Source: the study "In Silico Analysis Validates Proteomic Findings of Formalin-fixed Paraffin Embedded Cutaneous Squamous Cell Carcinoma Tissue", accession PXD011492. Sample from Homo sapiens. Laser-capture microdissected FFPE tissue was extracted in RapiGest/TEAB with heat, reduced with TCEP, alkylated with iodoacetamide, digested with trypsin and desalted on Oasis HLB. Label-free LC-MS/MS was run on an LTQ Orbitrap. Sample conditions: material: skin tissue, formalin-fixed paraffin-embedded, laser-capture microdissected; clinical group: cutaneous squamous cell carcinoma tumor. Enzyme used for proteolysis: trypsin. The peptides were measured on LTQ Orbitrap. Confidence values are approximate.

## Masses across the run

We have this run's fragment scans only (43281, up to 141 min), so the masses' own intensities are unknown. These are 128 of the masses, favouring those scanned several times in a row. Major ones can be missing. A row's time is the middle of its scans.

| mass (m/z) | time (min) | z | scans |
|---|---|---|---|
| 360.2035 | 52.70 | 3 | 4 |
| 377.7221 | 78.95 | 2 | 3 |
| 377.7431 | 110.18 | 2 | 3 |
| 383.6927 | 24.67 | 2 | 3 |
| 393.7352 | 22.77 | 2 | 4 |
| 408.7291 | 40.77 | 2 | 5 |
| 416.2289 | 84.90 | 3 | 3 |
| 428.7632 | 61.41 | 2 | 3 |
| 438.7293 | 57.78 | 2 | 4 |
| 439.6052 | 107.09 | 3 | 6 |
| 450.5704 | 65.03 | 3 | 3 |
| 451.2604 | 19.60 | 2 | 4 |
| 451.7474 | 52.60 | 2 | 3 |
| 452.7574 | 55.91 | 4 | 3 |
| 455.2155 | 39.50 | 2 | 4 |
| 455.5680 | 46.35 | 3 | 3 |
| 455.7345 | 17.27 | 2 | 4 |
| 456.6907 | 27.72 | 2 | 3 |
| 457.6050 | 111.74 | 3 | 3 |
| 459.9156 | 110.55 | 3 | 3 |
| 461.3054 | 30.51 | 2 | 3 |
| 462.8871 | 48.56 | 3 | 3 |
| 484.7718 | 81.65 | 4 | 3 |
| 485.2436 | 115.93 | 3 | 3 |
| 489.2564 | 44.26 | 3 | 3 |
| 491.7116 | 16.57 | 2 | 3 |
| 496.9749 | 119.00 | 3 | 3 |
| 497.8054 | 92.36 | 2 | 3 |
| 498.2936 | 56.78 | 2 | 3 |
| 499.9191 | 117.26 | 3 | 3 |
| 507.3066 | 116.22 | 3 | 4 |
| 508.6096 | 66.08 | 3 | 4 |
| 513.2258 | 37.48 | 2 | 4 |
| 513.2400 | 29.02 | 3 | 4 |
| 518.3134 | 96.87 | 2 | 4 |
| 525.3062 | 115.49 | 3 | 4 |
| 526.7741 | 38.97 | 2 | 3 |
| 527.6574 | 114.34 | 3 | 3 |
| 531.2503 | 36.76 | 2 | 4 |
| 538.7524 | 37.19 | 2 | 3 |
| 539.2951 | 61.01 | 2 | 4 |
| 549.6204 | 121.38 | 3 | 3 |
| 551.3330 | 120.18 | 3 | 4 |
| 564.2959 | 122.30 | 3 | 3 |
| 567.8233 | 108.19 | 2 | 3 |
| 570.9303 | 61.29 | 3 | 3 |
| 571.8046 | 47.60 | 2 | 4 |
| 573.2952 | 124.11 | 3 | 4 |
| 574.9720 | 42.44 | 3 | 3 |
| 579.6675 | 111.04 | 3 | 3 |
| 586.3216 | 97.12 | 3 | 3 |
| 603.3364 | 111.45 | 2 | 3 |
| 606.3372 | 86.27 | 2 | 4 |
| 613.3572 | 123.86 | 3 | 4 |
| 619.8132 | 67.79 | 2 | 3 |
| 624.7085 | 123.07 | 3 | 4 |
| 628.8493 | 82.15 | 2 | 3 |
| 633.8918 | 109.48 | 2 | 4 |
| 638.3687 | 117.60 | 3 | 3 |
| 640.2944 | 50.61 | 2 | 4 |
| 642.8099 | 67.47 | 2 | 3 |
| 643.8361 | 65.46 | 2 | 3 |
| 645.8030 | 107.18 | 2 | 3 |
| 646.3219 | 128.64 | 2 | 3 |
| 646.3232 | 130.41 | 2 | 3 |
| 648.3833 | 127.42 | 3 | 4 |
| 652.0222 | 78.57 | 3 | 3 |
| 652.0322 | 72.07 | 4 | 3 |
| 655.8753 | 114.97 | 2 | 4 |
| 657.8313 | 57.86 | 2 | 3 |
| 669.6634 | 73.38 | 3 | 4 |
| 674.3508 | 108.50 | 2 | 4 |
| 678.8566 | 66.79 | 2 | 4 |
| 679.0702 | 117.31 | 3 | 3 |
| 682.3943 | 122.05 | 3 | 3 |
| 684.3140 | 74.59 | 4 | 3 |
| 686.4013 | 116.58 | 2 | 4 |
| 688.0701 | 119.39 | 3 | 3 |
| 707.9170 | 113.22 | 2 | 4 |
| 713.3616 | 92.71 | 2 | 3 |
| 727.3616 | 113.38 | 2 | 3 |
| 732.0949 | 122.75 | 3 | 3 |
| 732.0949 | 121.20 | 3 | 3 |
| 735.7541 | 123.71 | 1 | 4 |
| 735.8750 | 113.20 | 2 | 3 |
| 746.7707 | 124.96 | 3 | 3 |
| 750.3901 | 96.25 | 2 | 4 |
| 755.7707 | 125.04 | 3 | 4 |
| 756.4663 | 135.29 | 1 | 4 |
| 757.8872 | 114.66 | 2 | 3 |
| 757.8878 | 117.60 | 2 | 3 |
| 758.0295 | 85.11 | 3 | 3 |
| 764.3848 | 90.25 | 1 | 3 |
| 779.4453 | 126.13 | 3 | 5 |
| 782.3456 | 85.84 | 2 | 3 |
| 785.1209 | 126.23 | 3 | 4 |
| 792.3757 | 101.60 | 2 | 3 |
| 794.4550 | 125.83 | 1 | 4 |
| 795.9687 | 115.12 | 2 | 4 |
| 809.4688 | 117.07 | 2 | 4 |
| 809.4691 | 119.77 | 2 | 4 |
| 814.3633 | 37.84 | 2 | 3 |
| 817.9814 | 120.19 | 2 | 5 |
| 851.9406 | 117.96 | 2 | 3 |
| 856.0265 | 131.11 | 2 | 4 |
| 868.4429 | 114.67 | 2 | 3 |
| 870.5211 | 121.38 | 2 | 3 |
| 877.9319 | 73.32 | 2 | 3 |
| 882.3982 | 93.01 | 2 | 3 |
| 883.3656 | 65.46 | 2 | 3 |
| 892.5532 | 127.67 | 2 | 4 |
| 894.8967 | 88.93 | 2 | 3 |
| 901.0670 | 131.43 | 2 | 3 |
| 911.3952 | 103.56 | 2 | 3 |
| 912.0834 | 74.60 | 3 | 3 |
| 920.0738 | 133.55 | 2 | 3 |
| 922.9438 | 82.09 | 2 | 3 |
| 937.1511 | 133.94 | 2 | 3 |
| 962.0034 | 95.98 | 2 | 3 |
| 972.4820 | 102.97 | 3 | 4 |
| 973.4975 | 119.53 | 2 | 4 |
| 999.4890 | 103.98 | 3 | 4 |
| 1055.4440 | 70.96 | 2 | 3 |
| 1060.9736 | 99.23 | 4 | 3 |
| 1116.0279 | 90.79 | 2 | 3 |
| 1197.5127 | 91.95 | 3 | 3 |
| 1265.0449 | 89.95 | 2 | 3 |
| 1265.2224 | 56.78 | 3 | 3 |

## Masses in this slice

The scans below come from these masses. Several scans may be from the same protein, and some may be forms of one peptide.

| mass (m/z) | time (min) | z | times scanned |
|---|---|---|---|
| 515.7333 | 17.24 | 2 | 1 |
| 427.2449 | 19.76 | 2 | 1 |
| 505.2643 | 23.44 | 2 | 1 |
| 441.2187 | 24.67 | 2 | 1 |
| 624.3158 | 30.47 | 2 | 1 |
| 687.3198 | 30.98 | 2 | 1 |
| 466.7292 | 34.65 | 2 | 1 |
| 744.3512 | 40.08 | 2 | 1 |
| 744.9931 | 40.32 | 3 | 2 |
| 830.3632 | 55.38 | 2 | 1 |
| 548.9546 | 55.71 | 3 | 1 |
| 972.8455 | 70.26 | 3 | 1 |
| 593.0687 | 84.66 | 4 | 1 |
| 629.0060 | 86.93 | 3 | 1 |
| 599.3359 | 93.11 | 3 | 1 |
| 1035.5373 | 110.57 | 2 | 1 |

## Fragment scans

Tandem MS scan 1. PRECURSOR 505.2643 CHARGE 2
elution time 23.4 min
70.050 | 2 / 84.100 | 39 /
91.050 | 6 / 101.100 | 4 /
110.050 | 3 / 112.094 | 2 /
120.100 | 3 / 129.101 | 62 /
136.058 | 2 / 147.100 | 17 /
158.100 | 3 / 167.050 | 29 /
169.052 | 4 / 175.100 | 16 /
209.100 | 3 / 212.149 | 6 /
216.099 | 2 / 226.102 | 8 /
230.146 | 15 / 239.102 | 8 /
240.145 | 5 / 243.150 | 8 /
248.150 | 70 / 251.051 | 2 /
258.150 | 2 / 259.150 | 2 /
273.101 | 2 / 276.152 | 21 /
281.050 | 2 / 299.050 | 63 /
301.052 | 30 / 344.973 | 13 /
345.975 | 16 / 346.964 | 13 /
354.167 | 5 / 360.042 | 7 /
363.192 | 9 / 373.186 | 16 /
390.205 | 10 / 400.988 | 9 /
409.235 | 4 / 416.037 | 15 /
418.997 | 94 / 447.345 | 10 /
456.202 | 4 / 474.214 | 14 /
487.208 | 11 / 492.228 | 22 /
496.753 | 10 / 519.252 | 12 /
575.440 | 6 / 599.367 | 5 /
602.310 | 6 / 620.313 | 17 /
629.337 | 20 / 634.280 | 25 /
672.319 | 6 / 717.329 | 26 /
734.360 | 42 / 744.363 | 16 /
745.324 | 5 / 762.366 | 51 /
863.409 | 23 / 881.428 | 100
Assignment: KFNKEDTK (confidence 99%)
Explained peaks: 129.101 y1-H2O | 230.146 y2-H2O | 363.192 y3 | 373.186 b3-NH3 | 390.205 b3 | 474.214 y4-H2O | 487.208 internal NKED | 492.228 y4 | 496.753 precursor-NH3++ | 519.252 internal FNKE | 602.310 y5-H2O | 620.313 y5 | 629.337 b5-H2O | 717.329 y6-NH3 | 734.360 y6 | 744.363 b6-H2O | 762.366 b6 | 863.409 b7 | 881.428 y7

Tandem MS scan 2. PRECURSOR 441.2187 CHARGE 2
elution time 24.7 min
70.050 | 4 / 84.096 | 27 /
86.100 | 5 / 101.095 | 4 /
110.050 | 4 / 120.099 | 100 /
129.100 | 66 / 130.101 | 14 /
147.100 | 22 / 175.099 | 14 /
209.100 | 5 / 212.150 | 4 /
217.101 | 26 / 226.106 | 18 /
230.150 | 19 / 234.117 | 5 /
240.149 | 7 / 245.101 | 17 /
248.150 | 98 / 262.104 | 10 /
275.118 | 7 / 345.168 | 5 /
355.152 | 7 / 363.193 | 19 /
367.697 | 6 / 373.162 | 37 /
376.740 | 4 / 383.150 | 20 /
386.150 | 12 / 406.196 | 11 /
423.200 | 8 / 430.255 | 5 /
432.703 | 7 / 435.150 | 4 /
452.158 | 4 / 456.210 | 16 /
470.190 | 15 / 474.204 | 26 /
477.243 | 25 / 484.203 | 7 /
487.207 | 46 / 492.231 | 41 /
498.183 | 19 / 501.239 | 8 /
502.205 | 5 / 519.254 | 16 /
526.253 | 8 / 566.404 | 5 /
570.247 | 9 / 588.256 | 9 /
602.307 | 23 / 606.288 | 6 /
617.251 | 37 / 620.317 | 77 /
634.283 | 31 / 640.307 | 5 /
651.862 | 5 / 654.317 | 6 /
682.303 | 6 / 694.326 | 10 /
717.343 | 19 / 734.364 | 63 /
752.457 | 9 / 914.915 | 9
Relative to scan 1, this peptide measures about 128.09 Da lighter. Recurring here: scan 1's y3, y4, y5 and y6. Shifted by that mass: scan 1's b6 to 634.283 (b5 here).
Assignment: FNKEDTK (confidence 99%)
Explained peaks: 230.150 y2-H2O | 363.193 y3 | 432.703 precursor-NH3++ | 492.231 y4 | 501.239 b4-H2O | 519.254 b4 | 602.307 y5-H2O | 606.288 a5 | 617.251 b5-NH3 | 620.317 y5 | 634.283 b5 | 717.343 y6-NH3 | 734.364 y6

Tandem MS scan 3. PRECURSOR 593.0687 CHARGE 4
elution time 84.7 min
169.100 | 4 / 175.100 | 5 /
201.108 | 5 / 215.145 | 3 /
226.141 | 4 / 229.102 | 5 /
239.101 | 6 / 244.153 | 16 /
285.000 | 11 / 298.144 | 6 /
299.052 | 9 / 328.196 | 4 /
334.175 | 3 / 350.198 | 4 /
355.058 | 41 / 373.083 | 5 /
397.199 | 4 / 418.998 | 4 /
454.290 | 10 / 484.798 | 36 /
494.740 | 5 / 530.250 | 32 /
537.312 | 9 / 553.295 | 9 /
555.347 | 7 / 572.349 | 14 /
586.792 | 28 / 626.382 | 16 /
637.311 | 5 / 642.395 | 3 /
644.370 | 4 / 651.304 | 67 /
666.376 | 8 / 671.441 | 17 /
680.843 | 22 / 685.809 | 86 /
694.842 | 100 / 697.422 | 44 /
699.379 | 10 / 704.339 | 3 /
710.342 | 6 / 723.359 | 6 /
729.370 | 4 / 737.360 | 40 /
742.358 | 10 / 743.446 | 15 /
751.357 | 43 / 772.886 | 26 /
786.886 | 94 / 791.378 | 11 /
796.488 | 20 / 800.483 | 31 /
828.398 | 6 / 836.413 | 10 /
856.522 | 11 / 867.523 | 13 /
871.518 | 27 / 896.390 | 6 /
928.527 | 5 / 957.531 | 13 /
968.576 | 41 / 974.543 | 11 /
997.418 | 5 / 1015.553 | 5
Assignment: IRRGTDEC[Carbamidomethyl]AIESIAVAATPIPK isolated at M+1 (confidence 99%)
Explained peaks: 350.198 b6++ | 494.740 b8++ | 530.250 b9++ | 555.347 y5 | 586.792 b10++ | 626.382 y6 | 651.304 b11++ | 694.842 b12++ | 697.422 y7 | 699.379 b6 | 742.358 b13-H2O++ | 751.357 b13++ | 786.886 b14++ | 796.488 y8 | 836.413 b15++ | 867.523 y9

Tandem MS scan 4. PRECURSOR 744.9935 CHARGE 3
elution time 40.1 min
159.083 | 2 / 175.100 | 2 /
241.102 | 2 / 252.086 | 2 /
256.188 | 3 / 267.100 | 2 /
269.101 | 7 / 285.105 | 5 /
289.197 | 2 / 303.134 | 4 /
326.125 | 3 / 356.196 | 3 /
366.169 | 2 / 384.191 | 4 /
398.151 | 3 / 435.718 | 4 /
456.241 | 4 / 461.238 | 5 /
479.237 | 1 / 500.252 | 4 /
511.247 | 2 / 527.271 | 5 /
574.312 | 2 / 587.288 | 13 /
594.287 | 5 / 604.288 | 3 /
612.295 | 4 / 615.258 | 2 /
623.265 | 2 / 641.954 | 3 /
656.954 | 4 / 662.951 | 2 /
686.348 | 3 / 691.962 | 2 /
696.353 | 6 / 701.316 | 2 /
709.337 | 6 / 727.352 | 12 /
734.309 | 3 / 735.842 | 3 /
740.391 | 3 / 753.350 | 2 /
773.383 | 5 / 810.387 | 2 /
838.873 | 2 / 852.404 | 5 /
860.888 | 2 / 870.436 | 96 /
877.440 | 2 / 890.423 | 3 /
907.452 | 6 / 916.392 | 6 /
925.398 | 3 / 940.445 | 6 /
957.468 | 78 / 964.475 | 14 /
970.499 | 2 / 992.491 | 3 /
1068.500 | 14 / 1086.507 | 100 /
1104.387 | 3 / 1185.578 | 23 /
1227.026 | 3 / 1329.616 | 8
Assignment: ESEEDRSAGSVESPSVSSTHR (confidence 90%)
Explained peaks: 435.718 y8++ | 479.237 y9++ | 500.252 y4 | 587.288 y5 | 686.348 y6 | 735.842 y15-NH3++ | 773.383 y7 | 870.436 y8 | 940.445 y9-NH3 | 957.468 y9 | 1068.500 y10-H2O | 1086.507 y10 | 1185.578 y11 | 1329.616 y13

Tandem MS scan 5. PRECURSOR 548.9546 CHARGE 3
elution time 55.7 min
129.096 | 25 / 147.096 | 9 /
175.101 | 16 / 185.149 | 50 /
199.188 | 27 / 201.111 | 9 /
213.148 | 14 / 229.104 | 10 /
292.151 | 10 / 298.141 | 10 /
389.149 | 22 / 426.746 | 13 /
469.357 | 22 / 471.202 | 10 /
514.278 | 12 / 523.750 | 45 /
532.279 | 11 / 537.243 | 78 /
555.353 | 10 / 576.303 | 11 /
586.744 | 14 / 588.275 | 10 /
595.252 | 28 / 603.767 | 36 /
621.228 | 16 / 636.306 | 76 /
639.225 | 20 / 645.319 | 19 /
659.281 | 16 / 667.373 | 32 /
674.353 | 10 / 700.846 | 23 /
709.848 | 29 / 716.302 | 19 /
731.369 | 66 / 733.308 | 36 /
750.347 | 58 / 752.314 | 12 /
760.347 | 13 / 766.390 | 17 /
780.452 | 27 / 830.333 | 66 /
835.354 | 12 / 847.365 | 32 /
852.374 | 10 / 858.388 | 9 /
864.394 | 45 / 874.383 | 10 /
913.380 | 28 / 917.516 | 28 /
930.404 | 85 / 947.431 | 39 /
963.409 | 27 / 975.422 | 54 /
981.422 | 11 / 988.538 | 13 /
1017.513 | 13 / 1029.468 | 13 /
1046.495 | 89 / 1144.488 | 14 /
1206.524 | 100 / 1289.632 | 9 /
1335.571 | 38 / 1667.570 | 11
Assignment: LLEGEDAHLTQYKK (confidence 90%)
Explained peaks: 636.306 y11-H2O++ | 645.319 y11++ | 667.373 y5 | 700.846 y12-H2O++ | 709.848 y12++ | 766.390 y13++ | 780.452 y6 | 917.516 y7 | 988.538 y8 | 1289.632 y11

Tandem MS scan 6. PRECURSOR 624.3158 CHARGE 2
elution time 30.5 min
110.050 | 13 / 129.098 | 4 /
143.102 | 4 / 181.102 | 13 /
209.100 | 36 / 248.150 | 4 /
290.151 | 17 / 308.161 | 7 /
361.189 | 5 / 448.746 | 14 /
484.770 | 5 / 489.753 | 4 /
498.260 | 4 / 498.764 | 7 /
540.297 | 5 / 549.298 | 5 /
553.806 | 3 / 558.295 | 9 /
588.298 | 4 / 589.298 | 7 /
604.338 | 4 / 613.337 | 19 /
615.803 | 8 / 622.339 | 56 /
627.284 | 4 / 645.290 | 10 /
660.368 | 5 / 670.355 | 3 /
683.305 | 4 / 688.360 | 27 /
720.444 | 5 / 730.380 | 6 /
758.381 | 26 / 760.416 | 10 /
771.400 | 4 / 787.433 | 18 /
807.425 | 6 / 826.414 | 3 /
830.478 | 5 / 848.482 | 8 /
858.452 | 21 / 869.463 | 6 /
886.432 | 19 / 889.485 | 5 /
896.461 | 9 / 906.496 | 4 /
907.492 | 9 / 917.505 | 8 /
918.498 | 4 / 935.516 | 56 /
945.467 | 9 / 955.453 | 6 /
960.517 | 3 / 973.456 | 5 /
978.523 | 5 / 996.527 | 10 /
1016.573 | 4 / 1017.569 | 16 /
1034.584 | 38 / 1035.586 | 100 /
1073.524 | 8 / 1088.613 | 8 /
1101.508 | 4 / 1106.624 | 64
Assignment: NRDASTLQSQK (confidence 90%)
Explained peaks: 558.295 y10-H2O++ | 615.803 precursor-NH3++ | 627.284 b6-H2O | 645.290 b6 | 730.380 a7 | 758.381 b7 | 886.432 b8 | 945.467 a9 | 955.453 b9-H2O | 973.456 b9 | 1073.524 a10 | 1101.508 b10

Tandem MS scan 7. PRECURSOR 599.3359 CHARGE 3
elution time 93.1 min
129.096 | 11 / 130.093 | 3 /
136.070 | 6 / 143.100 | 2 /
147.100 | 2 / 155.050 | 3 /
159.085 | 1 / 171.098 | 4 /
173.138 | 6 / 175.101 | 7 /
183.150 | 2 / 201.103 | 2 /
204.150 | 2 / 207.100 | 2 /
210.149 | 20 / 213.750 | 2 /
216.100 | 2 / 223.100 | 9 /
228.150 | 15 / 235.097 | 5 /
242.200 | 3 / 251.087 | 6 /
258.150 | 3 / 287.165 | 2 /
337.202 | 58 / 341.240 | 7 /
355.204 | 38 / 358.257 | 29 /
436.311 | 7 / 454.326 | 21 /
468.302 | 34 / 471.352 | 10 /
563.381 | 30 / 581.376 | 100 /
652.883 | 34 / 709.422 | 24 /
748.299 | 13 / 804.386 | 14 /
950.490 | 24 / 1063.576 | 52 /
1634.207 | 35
Assignment: GASYILKLANRLYGEK (confidence 90%)
Explained peaks: 216.100 b3 | 652.883 y11++ | 709.422 y12++ | 950.490 y8 | 1063.576 y9

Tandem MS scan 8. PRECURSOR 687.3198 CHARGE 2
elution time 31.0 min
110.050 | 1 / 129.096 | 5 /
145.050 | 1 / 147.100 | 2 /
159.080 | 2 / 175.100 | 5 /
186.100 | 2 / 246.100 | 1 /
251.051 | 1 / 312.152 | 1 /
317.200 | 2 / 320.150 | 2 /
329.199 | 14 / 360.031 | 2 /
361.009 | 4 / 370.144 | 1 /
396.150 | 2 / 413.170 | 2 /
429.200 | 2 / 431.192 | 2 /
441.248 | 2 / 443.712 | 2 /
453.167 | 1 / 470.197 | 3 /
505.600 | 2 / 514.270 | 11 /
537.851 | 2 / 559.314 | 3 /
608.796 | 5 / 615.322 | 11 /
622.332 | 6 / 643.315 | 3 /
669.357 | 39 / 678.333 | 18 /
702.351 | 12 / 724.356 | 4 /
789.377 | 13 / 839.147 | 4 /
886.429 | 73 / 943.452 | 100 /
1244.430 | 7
Assignment: TGSGQGPSSTGQPGR (confidence 99%)
Explained peaks: 329.199 y3 | 413.170 b5-H2O | 431.192 b5 | 470.197 b6-H2O | 514.270 y5 | 615.322 y6 | 702.351 y7 | 789.377 y8 | 886.429 y9 | 943.452 y10

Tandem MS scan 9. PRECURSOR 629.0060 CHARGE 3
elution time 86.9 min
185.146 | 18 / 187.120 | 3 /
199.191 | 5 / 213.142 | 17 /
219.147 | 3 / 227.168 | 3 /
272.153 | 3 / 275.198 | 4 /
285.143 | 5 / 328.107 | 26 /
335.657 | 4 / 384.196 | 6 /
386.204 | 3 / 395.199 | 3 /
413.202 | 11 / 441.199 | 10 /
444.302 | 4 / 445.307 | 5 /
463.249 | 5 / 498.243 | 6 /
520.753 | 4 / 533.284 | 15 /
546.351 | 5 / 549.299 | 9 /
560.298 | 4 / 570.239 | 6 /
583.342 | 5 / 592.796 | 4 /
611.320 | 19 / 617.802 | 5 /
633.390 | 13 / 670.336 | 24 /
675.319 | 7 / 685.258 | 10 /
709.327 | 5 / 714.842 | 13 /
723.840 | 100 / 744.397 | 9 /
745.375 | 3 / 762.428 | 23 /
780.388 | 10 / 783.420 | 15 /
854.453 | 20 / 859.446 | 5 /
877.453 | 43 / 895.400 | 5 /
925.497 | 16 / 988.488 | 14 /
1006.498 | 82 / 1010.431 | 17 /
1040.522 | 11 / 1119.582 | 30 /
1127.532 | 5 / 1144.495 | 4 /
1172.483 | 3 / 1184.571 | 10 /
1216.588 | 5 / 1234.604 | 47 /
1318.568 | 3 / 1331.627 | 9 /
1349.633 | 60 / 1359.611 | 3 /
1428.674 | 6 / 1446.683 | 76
Assignment: VILLPDDIEDESTGLKK (confidence 99%)
Explained peaks: 445.307 y4 | 546.351 y5 | 560.298 y10++ | 570.239 internal PDDIE | 617.802 y11++ | 633.390 y6 | 675.319 y12++ | 685.258 internal PDDIED | 714.842 y13-H2O++ | 723.840 y13++ | 762.428 y7 | 780.388 y14++ | 859.446 y8-H2O | 877.453 y8 | 988.488 y9-H2O | 1006.498 y9 | 1119.582 y10 | 1216.588 y11-H2O | 1234.604 y11 | 1331.627 y12-H2O | 1349.633 y12 | 1428.674 y13-H2O | 1446.683 y13

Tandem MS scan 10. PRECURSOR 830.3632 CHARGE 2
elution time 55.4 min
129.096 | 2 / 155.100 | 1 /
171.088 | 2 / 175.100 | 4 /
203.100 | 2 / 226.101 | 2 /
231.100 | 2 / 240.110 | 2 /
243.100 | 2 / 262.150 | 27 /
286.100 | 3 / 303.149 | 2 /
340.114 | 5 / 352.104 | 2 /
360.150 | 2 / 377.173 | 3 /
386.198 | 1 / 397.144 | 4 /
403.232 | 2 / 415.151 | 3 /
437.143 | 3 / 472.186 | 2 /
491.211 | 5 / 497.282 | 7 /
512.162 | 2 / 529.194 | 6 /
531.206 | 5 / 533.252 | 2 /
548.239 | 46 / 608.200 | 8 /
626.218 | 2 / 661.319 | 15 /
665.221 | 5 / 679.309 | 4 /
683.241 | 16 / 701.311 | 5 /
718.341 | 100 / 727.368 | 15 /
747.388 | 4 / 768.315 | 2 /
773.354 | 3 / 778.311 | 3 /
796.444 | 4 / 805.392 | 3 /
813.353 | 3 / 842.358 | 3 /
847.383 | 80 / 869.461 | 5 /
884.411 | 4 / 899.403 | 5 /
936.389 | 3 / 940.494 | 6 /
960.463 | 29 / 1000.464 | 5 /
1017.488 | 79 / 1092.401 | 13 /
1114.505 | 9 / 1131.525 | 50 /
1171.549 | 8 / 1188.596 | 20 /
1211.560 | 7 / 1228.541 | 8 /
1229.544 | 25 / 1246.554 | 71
Assignment: GGGGGQDNGLEGLGNDSR (confidence 99%)
Explained peaks: 262.150 y2 | 360.150 y3-NH3 | 377.173 y3 | 397.144 b6-NH3 | 415.151 internal GQDN | 491.211 y4 | 512.162 b7-NH3 | 529.194 b7 | 531.206 y5-NH3 | 548.239 y5 | 626.218 b8-NH3 | 661.319 y6 | 679.309 y13-NH3++ | 683.241 b9-NH3 | 701.311 y7-NH3 | 718.341 y7 | 773.354 y16++ | 813.353 b10 | 847.383 y8 | 960.463 y9 | 1000.464 y10-NH3 | 1017.488 y10 | 1114.505 y11-NH3 | 1131.525 y11 | 1228.541 y12-H2O | 1229.544 y12-NH3 | 1246.554 y12

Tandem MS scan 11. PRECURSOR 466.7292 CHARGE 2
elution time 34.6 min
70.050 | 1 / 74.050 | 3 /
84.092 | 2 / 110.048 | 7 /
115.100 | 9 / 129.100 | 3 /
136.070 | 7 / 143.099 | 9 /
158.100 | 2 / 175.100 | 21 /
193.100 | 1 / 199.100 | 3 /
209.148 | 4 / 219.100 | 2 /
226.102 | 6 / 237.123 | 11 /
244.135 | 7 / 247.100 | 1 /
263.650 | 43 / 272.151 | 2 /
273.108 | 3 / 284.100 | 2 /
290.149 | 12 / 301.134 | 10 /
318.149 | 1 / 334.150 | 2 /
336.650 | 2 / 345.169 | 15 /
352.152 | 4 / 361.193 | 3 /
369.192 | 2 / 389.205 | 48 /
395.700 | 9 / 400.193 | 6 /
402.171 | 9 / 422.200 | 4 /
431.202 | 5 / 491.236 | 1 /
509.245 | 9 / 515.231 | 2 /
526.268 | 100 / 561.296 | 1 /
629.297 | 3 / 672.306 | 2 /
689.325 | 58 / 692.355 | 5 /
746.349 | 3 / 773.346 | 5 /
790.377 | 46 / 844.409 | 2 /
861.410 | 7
Assignment: AATYHVDR (confidence 99%)
Explained peaks: 290.149 y2 | 336.650 y5-NH3++ | 345.169 y5++ | 389.205 y3 | 395.700 y6++ | 400.193 internal YHV | 402.171 internal TYH | 422.200 y7-H2O++ | 431.202 y7++ | 509.245 y4-NH3 | 526.268 y4 | 672.306 y5-NH3 | 689.325 y5 | 773.346 y6-NH3 | 790.377 y6 | 844.409 y7-NH3 | 861.410 y7

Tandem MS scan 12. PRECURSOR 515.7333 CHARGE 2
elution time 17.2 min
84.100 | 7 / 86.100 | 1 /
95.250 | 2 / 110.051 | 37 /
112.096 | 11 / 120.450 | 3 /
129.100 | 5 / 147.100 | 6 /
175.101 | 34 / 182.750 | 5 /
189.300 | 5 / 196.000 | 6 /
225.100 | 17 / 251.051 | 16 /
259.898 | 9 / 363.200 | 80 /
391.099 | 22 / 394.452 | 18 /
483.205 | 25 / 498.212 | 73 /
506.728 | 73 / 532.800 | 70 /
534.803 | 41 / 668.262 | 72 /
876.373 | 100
Assignment: HSGRDDTSR (confidence 75%)
Explained peaks: 225.100 b2 | 363.200 y3 | 506.728 precursor-H2O++ | 668.262 b6 | 876.373 y8-NH3

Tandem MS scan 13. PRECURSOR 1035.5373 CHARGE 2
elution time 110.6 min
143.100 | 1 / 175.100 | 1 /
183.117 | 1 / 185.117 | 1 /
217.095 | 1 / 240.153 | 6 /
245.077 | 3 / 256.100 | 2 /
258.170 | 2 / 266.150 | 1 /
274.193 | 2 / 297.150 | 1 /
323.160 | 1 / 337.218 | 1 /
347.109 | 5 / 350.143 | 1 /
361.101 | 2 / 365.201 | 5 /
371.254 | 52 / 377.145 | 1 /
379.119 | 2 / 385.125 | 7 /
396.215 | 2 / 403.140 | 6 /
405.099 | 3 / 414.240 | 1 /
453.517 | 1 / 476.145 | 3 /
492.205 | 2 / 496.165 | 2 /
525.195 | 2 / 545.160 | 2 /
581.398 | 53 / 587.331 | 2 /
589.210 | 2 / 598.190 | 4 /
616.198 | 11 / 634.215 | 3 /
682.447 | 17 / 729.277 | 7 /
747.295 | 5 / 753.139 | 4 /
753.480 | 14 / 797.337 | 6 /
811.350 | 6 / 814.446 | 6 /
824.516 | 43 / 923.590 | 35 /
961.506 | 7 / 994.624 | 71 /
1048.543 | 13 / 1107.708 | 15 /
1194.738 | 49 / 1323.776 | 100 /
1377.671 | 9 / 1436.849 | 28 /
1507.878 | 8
Assignment: GTDEC[Carbamidomethyl]AIESIAVAATPIPK[Methyl]L (confidence 85%)
Explained peaks: 245.077 internal DE | 403.140 b4 | 476.145 internal DEC[Carbamidomethyl]A | 545.160 b5-H2O | 581.398 y5 | 616.198 b6-H2O | 634.215 b6 | 682.447 y6 | 729.277 b7-H2O | 747.295 b7 | 753.480 y7 | 824.516 y8 | 923.590 y9 | 994.624 y10 | 1107.708 y11 | 1194.738 y12 | 1323.776 y13 | 1436.849 y14 | 1507.878 y15

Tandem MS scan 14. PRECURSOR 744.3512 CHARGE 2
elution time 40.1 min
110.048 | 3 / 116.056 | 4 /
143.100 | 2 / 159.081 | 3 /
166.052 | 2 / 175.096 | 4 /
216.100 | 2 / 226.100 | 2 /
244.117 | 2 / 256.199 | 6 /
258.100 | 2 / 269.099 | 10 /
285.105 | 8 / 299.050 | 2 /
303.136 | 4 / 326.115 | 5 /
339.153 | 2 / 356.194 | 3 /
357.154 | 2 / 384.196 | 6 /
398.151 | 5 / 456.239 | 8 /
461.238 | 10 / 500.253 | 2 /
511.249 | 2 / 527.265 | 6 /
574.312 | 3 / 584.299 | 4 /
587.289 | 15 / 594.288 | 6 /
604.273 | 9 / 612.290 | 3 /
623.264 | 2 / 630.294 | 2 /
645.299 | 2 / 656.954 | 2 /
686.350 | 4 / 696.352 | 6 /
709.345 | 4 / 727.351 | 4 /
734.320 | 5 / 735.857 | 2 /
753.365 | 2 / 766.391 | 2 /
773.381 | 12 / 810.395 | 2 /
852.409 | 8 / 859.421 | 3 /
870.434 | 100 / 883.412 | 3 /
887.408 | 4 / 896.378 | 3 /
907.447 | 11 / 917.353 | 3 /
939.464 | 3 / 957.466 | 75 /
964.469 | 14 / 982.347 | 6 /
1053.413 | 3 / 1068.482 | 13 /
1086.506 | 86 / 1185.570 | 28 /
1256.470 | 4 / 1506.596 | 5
Compared with scan 4, this peptide measures about 745.27 Da lighter. Recurring here: scan 4's y4, y5, y6, y7, y8, y9, y10 and y11.
Assignment: SAGSVESPSVSSTHR (confidence 99%)
Explained peaks: 216.100 b3 | 500.253 y4 | 587.289 y5 | 686.350 y6 | 773.381 y7 | 870.434 y8 | 883.412 b10-H2O | 939.464 y9-H2O | 957.466 y9 | 1068.482 y10-H2O | 1086.506 y10 | 1185.570 y11

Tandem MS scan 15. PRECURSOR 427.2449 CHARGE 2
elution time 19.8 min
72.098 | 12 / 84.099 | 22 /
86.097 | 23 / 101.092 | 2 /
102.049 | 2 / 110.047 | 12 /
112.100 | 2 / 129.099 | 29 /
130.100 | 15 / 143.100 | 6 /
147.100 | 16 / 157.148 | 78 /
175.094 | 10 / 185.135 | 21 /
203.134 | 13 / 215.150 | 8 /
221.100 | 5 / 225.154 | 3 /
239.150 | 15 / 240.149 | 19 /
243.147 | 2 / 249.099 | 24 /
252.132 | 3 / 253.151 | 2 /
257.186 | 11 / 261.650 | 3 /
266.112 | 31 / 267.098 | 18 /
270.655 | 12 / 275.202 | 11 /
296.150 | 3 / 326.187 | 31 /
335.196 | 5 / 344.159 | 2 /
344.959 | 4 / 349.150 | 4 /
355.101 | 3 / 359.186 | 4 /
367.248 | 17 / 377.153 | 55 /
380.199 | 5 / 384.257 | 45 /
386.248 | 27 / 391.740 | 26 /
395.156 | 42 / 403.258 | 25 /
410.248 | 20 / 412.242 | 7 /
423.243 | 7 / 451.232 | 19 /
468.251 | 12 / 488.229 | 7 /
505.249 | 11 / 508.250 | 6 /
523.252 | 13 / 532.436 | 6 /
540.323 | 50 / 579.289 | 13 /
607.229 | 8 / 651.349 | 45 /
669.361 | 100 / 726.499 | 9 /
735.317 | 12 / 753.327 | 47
Assignment: ALEHQKK (confidence 95%)
Explained peaks: 86.097 Imm-L/I | 326.187 y5-H2O++ | 451.232 b4 | 508.250 internal LEHQ | 540.323 y4 | 579.289 b5 | 651.349 y5-H2O | 669.361 y5

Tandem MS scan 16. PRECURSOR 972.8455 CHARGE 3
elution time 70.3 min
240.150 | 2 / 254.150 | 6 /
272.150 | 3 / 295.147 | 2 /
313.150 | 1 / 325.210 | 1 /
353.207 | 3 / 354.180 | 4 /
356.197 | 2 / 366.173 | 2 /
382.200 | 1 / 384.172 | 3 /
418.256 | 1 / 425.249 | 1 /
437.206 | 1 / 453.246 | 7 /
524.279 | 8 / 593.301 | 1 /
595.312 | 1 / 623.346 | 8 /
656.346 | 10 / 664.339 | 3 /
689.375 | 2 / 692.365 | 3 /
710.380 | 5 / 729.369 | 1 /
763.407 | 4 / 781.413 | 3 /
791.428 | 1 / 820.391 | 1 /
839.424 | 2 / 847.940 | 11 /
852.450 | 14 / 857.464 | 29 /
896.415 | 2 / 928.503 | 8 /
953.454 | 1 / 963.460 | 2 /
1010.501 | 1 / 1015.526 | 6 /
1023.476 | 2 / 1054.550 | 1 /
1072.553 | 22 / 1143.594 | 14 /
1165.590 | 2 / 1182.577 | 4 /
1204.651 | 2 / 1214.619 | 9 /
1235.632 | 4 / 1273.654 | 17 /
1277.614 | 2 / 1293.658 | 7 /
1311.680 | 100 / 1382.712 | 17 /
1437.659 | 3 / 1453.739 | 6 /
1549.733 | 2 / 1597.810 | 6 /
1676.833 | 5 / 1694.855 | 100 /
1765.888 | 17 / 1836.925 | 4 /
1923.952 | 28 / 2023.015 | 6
Assignment: LASVPAGGAVAVSAAPGSAAPAAGSAPAAAEEK[Methyl]K (confidence 70%); LASVPAGGAVAVSAAPGSAAPAAGSAPAAAEE[Methyl]KK (confidence 10%); LASVPAGGAVAVSAAPGSAAPAAGSAPAAAEEKK[Methyl] (confidence 5%)
Explained peaks under the best match: 254.150 b3-H2O | 313.150 internal APGS | 418.256 y3 | 656.346 y14++ | 689.375 y6 | 839.424 y19-NH3++ | 847.940 y19++ | 857.464 y8 | 928.503 y9 | 1015.526 y10 | 1054.550 y11-H2O | 1072.553 y11 | 1143.594 y12 | 1204.651 b15-H2O | 1214.619 y13 | 1273.654 y30++ | 1293.658 y14-H2O | 1311.680 y14 | 1382.712 y15 | 1453.739 y16 | 1597.810 y18 | 1676.833 y19-H2O | 1694.855 y19 | 1765.888 y20 | 1836.925 y21 | 1923.952 y22 | 2023.015 y23

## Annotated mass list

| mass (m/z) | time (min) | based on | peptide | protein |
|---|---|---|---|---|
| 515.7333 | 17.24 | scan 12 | HSGRDDTSR (uncertain) | SNRNP70, if the peptide is right |
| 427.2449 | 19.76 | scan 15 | ALEHQKK | PDCD10 |
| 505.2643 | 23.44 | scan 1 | KFNKEDTK | SERPINB3 |
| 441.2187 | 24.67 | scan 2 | FNKEDTK | SERPINB3 |
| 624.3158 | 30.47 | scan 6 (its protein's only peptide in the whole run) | NRDASTLQSQK | HMGN4 (rests on one peptide) |
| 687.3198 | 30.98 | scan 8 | TGSGQGPSSTGQPGR | AHNAK2 |
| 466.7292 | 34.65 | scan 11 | AATYHVDR | SERPINB3 (or a close relative) |
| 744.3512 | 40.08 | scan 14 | SAGSVESPSVSSTHR | IGFBP3 |
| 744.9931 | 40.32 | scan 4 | ESEEDRSAGSVESPSVSSTHR | IGFBP3 |
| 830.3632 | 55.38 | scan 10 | GGGGGQDNGLEGLGNDSR | SNRNP70 |
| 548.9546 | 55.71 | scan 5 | LLEGEDAHLTQYKK | KRT17 (or a close relative) |
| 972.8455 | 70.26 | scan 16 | LASVPAGGAVAVSAAPGSAAPAAGSAPAAAEEK[Methyl]K (site uncertain) | RPLP2 |
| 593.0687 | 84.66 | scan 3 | IRRGTDEC[Carbamidomethyl]AIESIAVAATPIPK isolated at M+1 | CTSC |
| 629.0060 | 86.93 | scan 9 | VILLPDDIEDESTGLKK | SERPINB1 |
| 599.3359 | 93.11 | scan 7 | GASYILKLANRLYGEK | SERPINB1 |
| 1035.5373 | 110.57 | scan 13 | GTDEC[Carbamidomethyl]AIESIAVAATPIPK[Methyl]L | CTSC |

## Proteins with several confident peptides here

- Scans 1, 2 and 11: 3 peptides of Serpin B3 (SERPINB3, P29508). These scans cover residues 70-77 and 189-196 of its 390 residues. 1 of the peptides could also come from a close relative.
- Scans 3 and 13: 2 peptides of Dipeptidyl peptidase 1 (CTSC, P53634). These scans cover residues 441-463 of its 463 residues.
- Scans 4 and 14: 2 peptides of Insulin-like growth factor-binding protein 3 (IGFBP3, P17936). These scans cover residues 139-159 of its 291 residues.
- Scans 7 and 9: 2 peptides of Leukocyte elastase inhibitor (SERPINB1, P30740). These scans cover residues 81-96 and 229-245 of its 379 residues.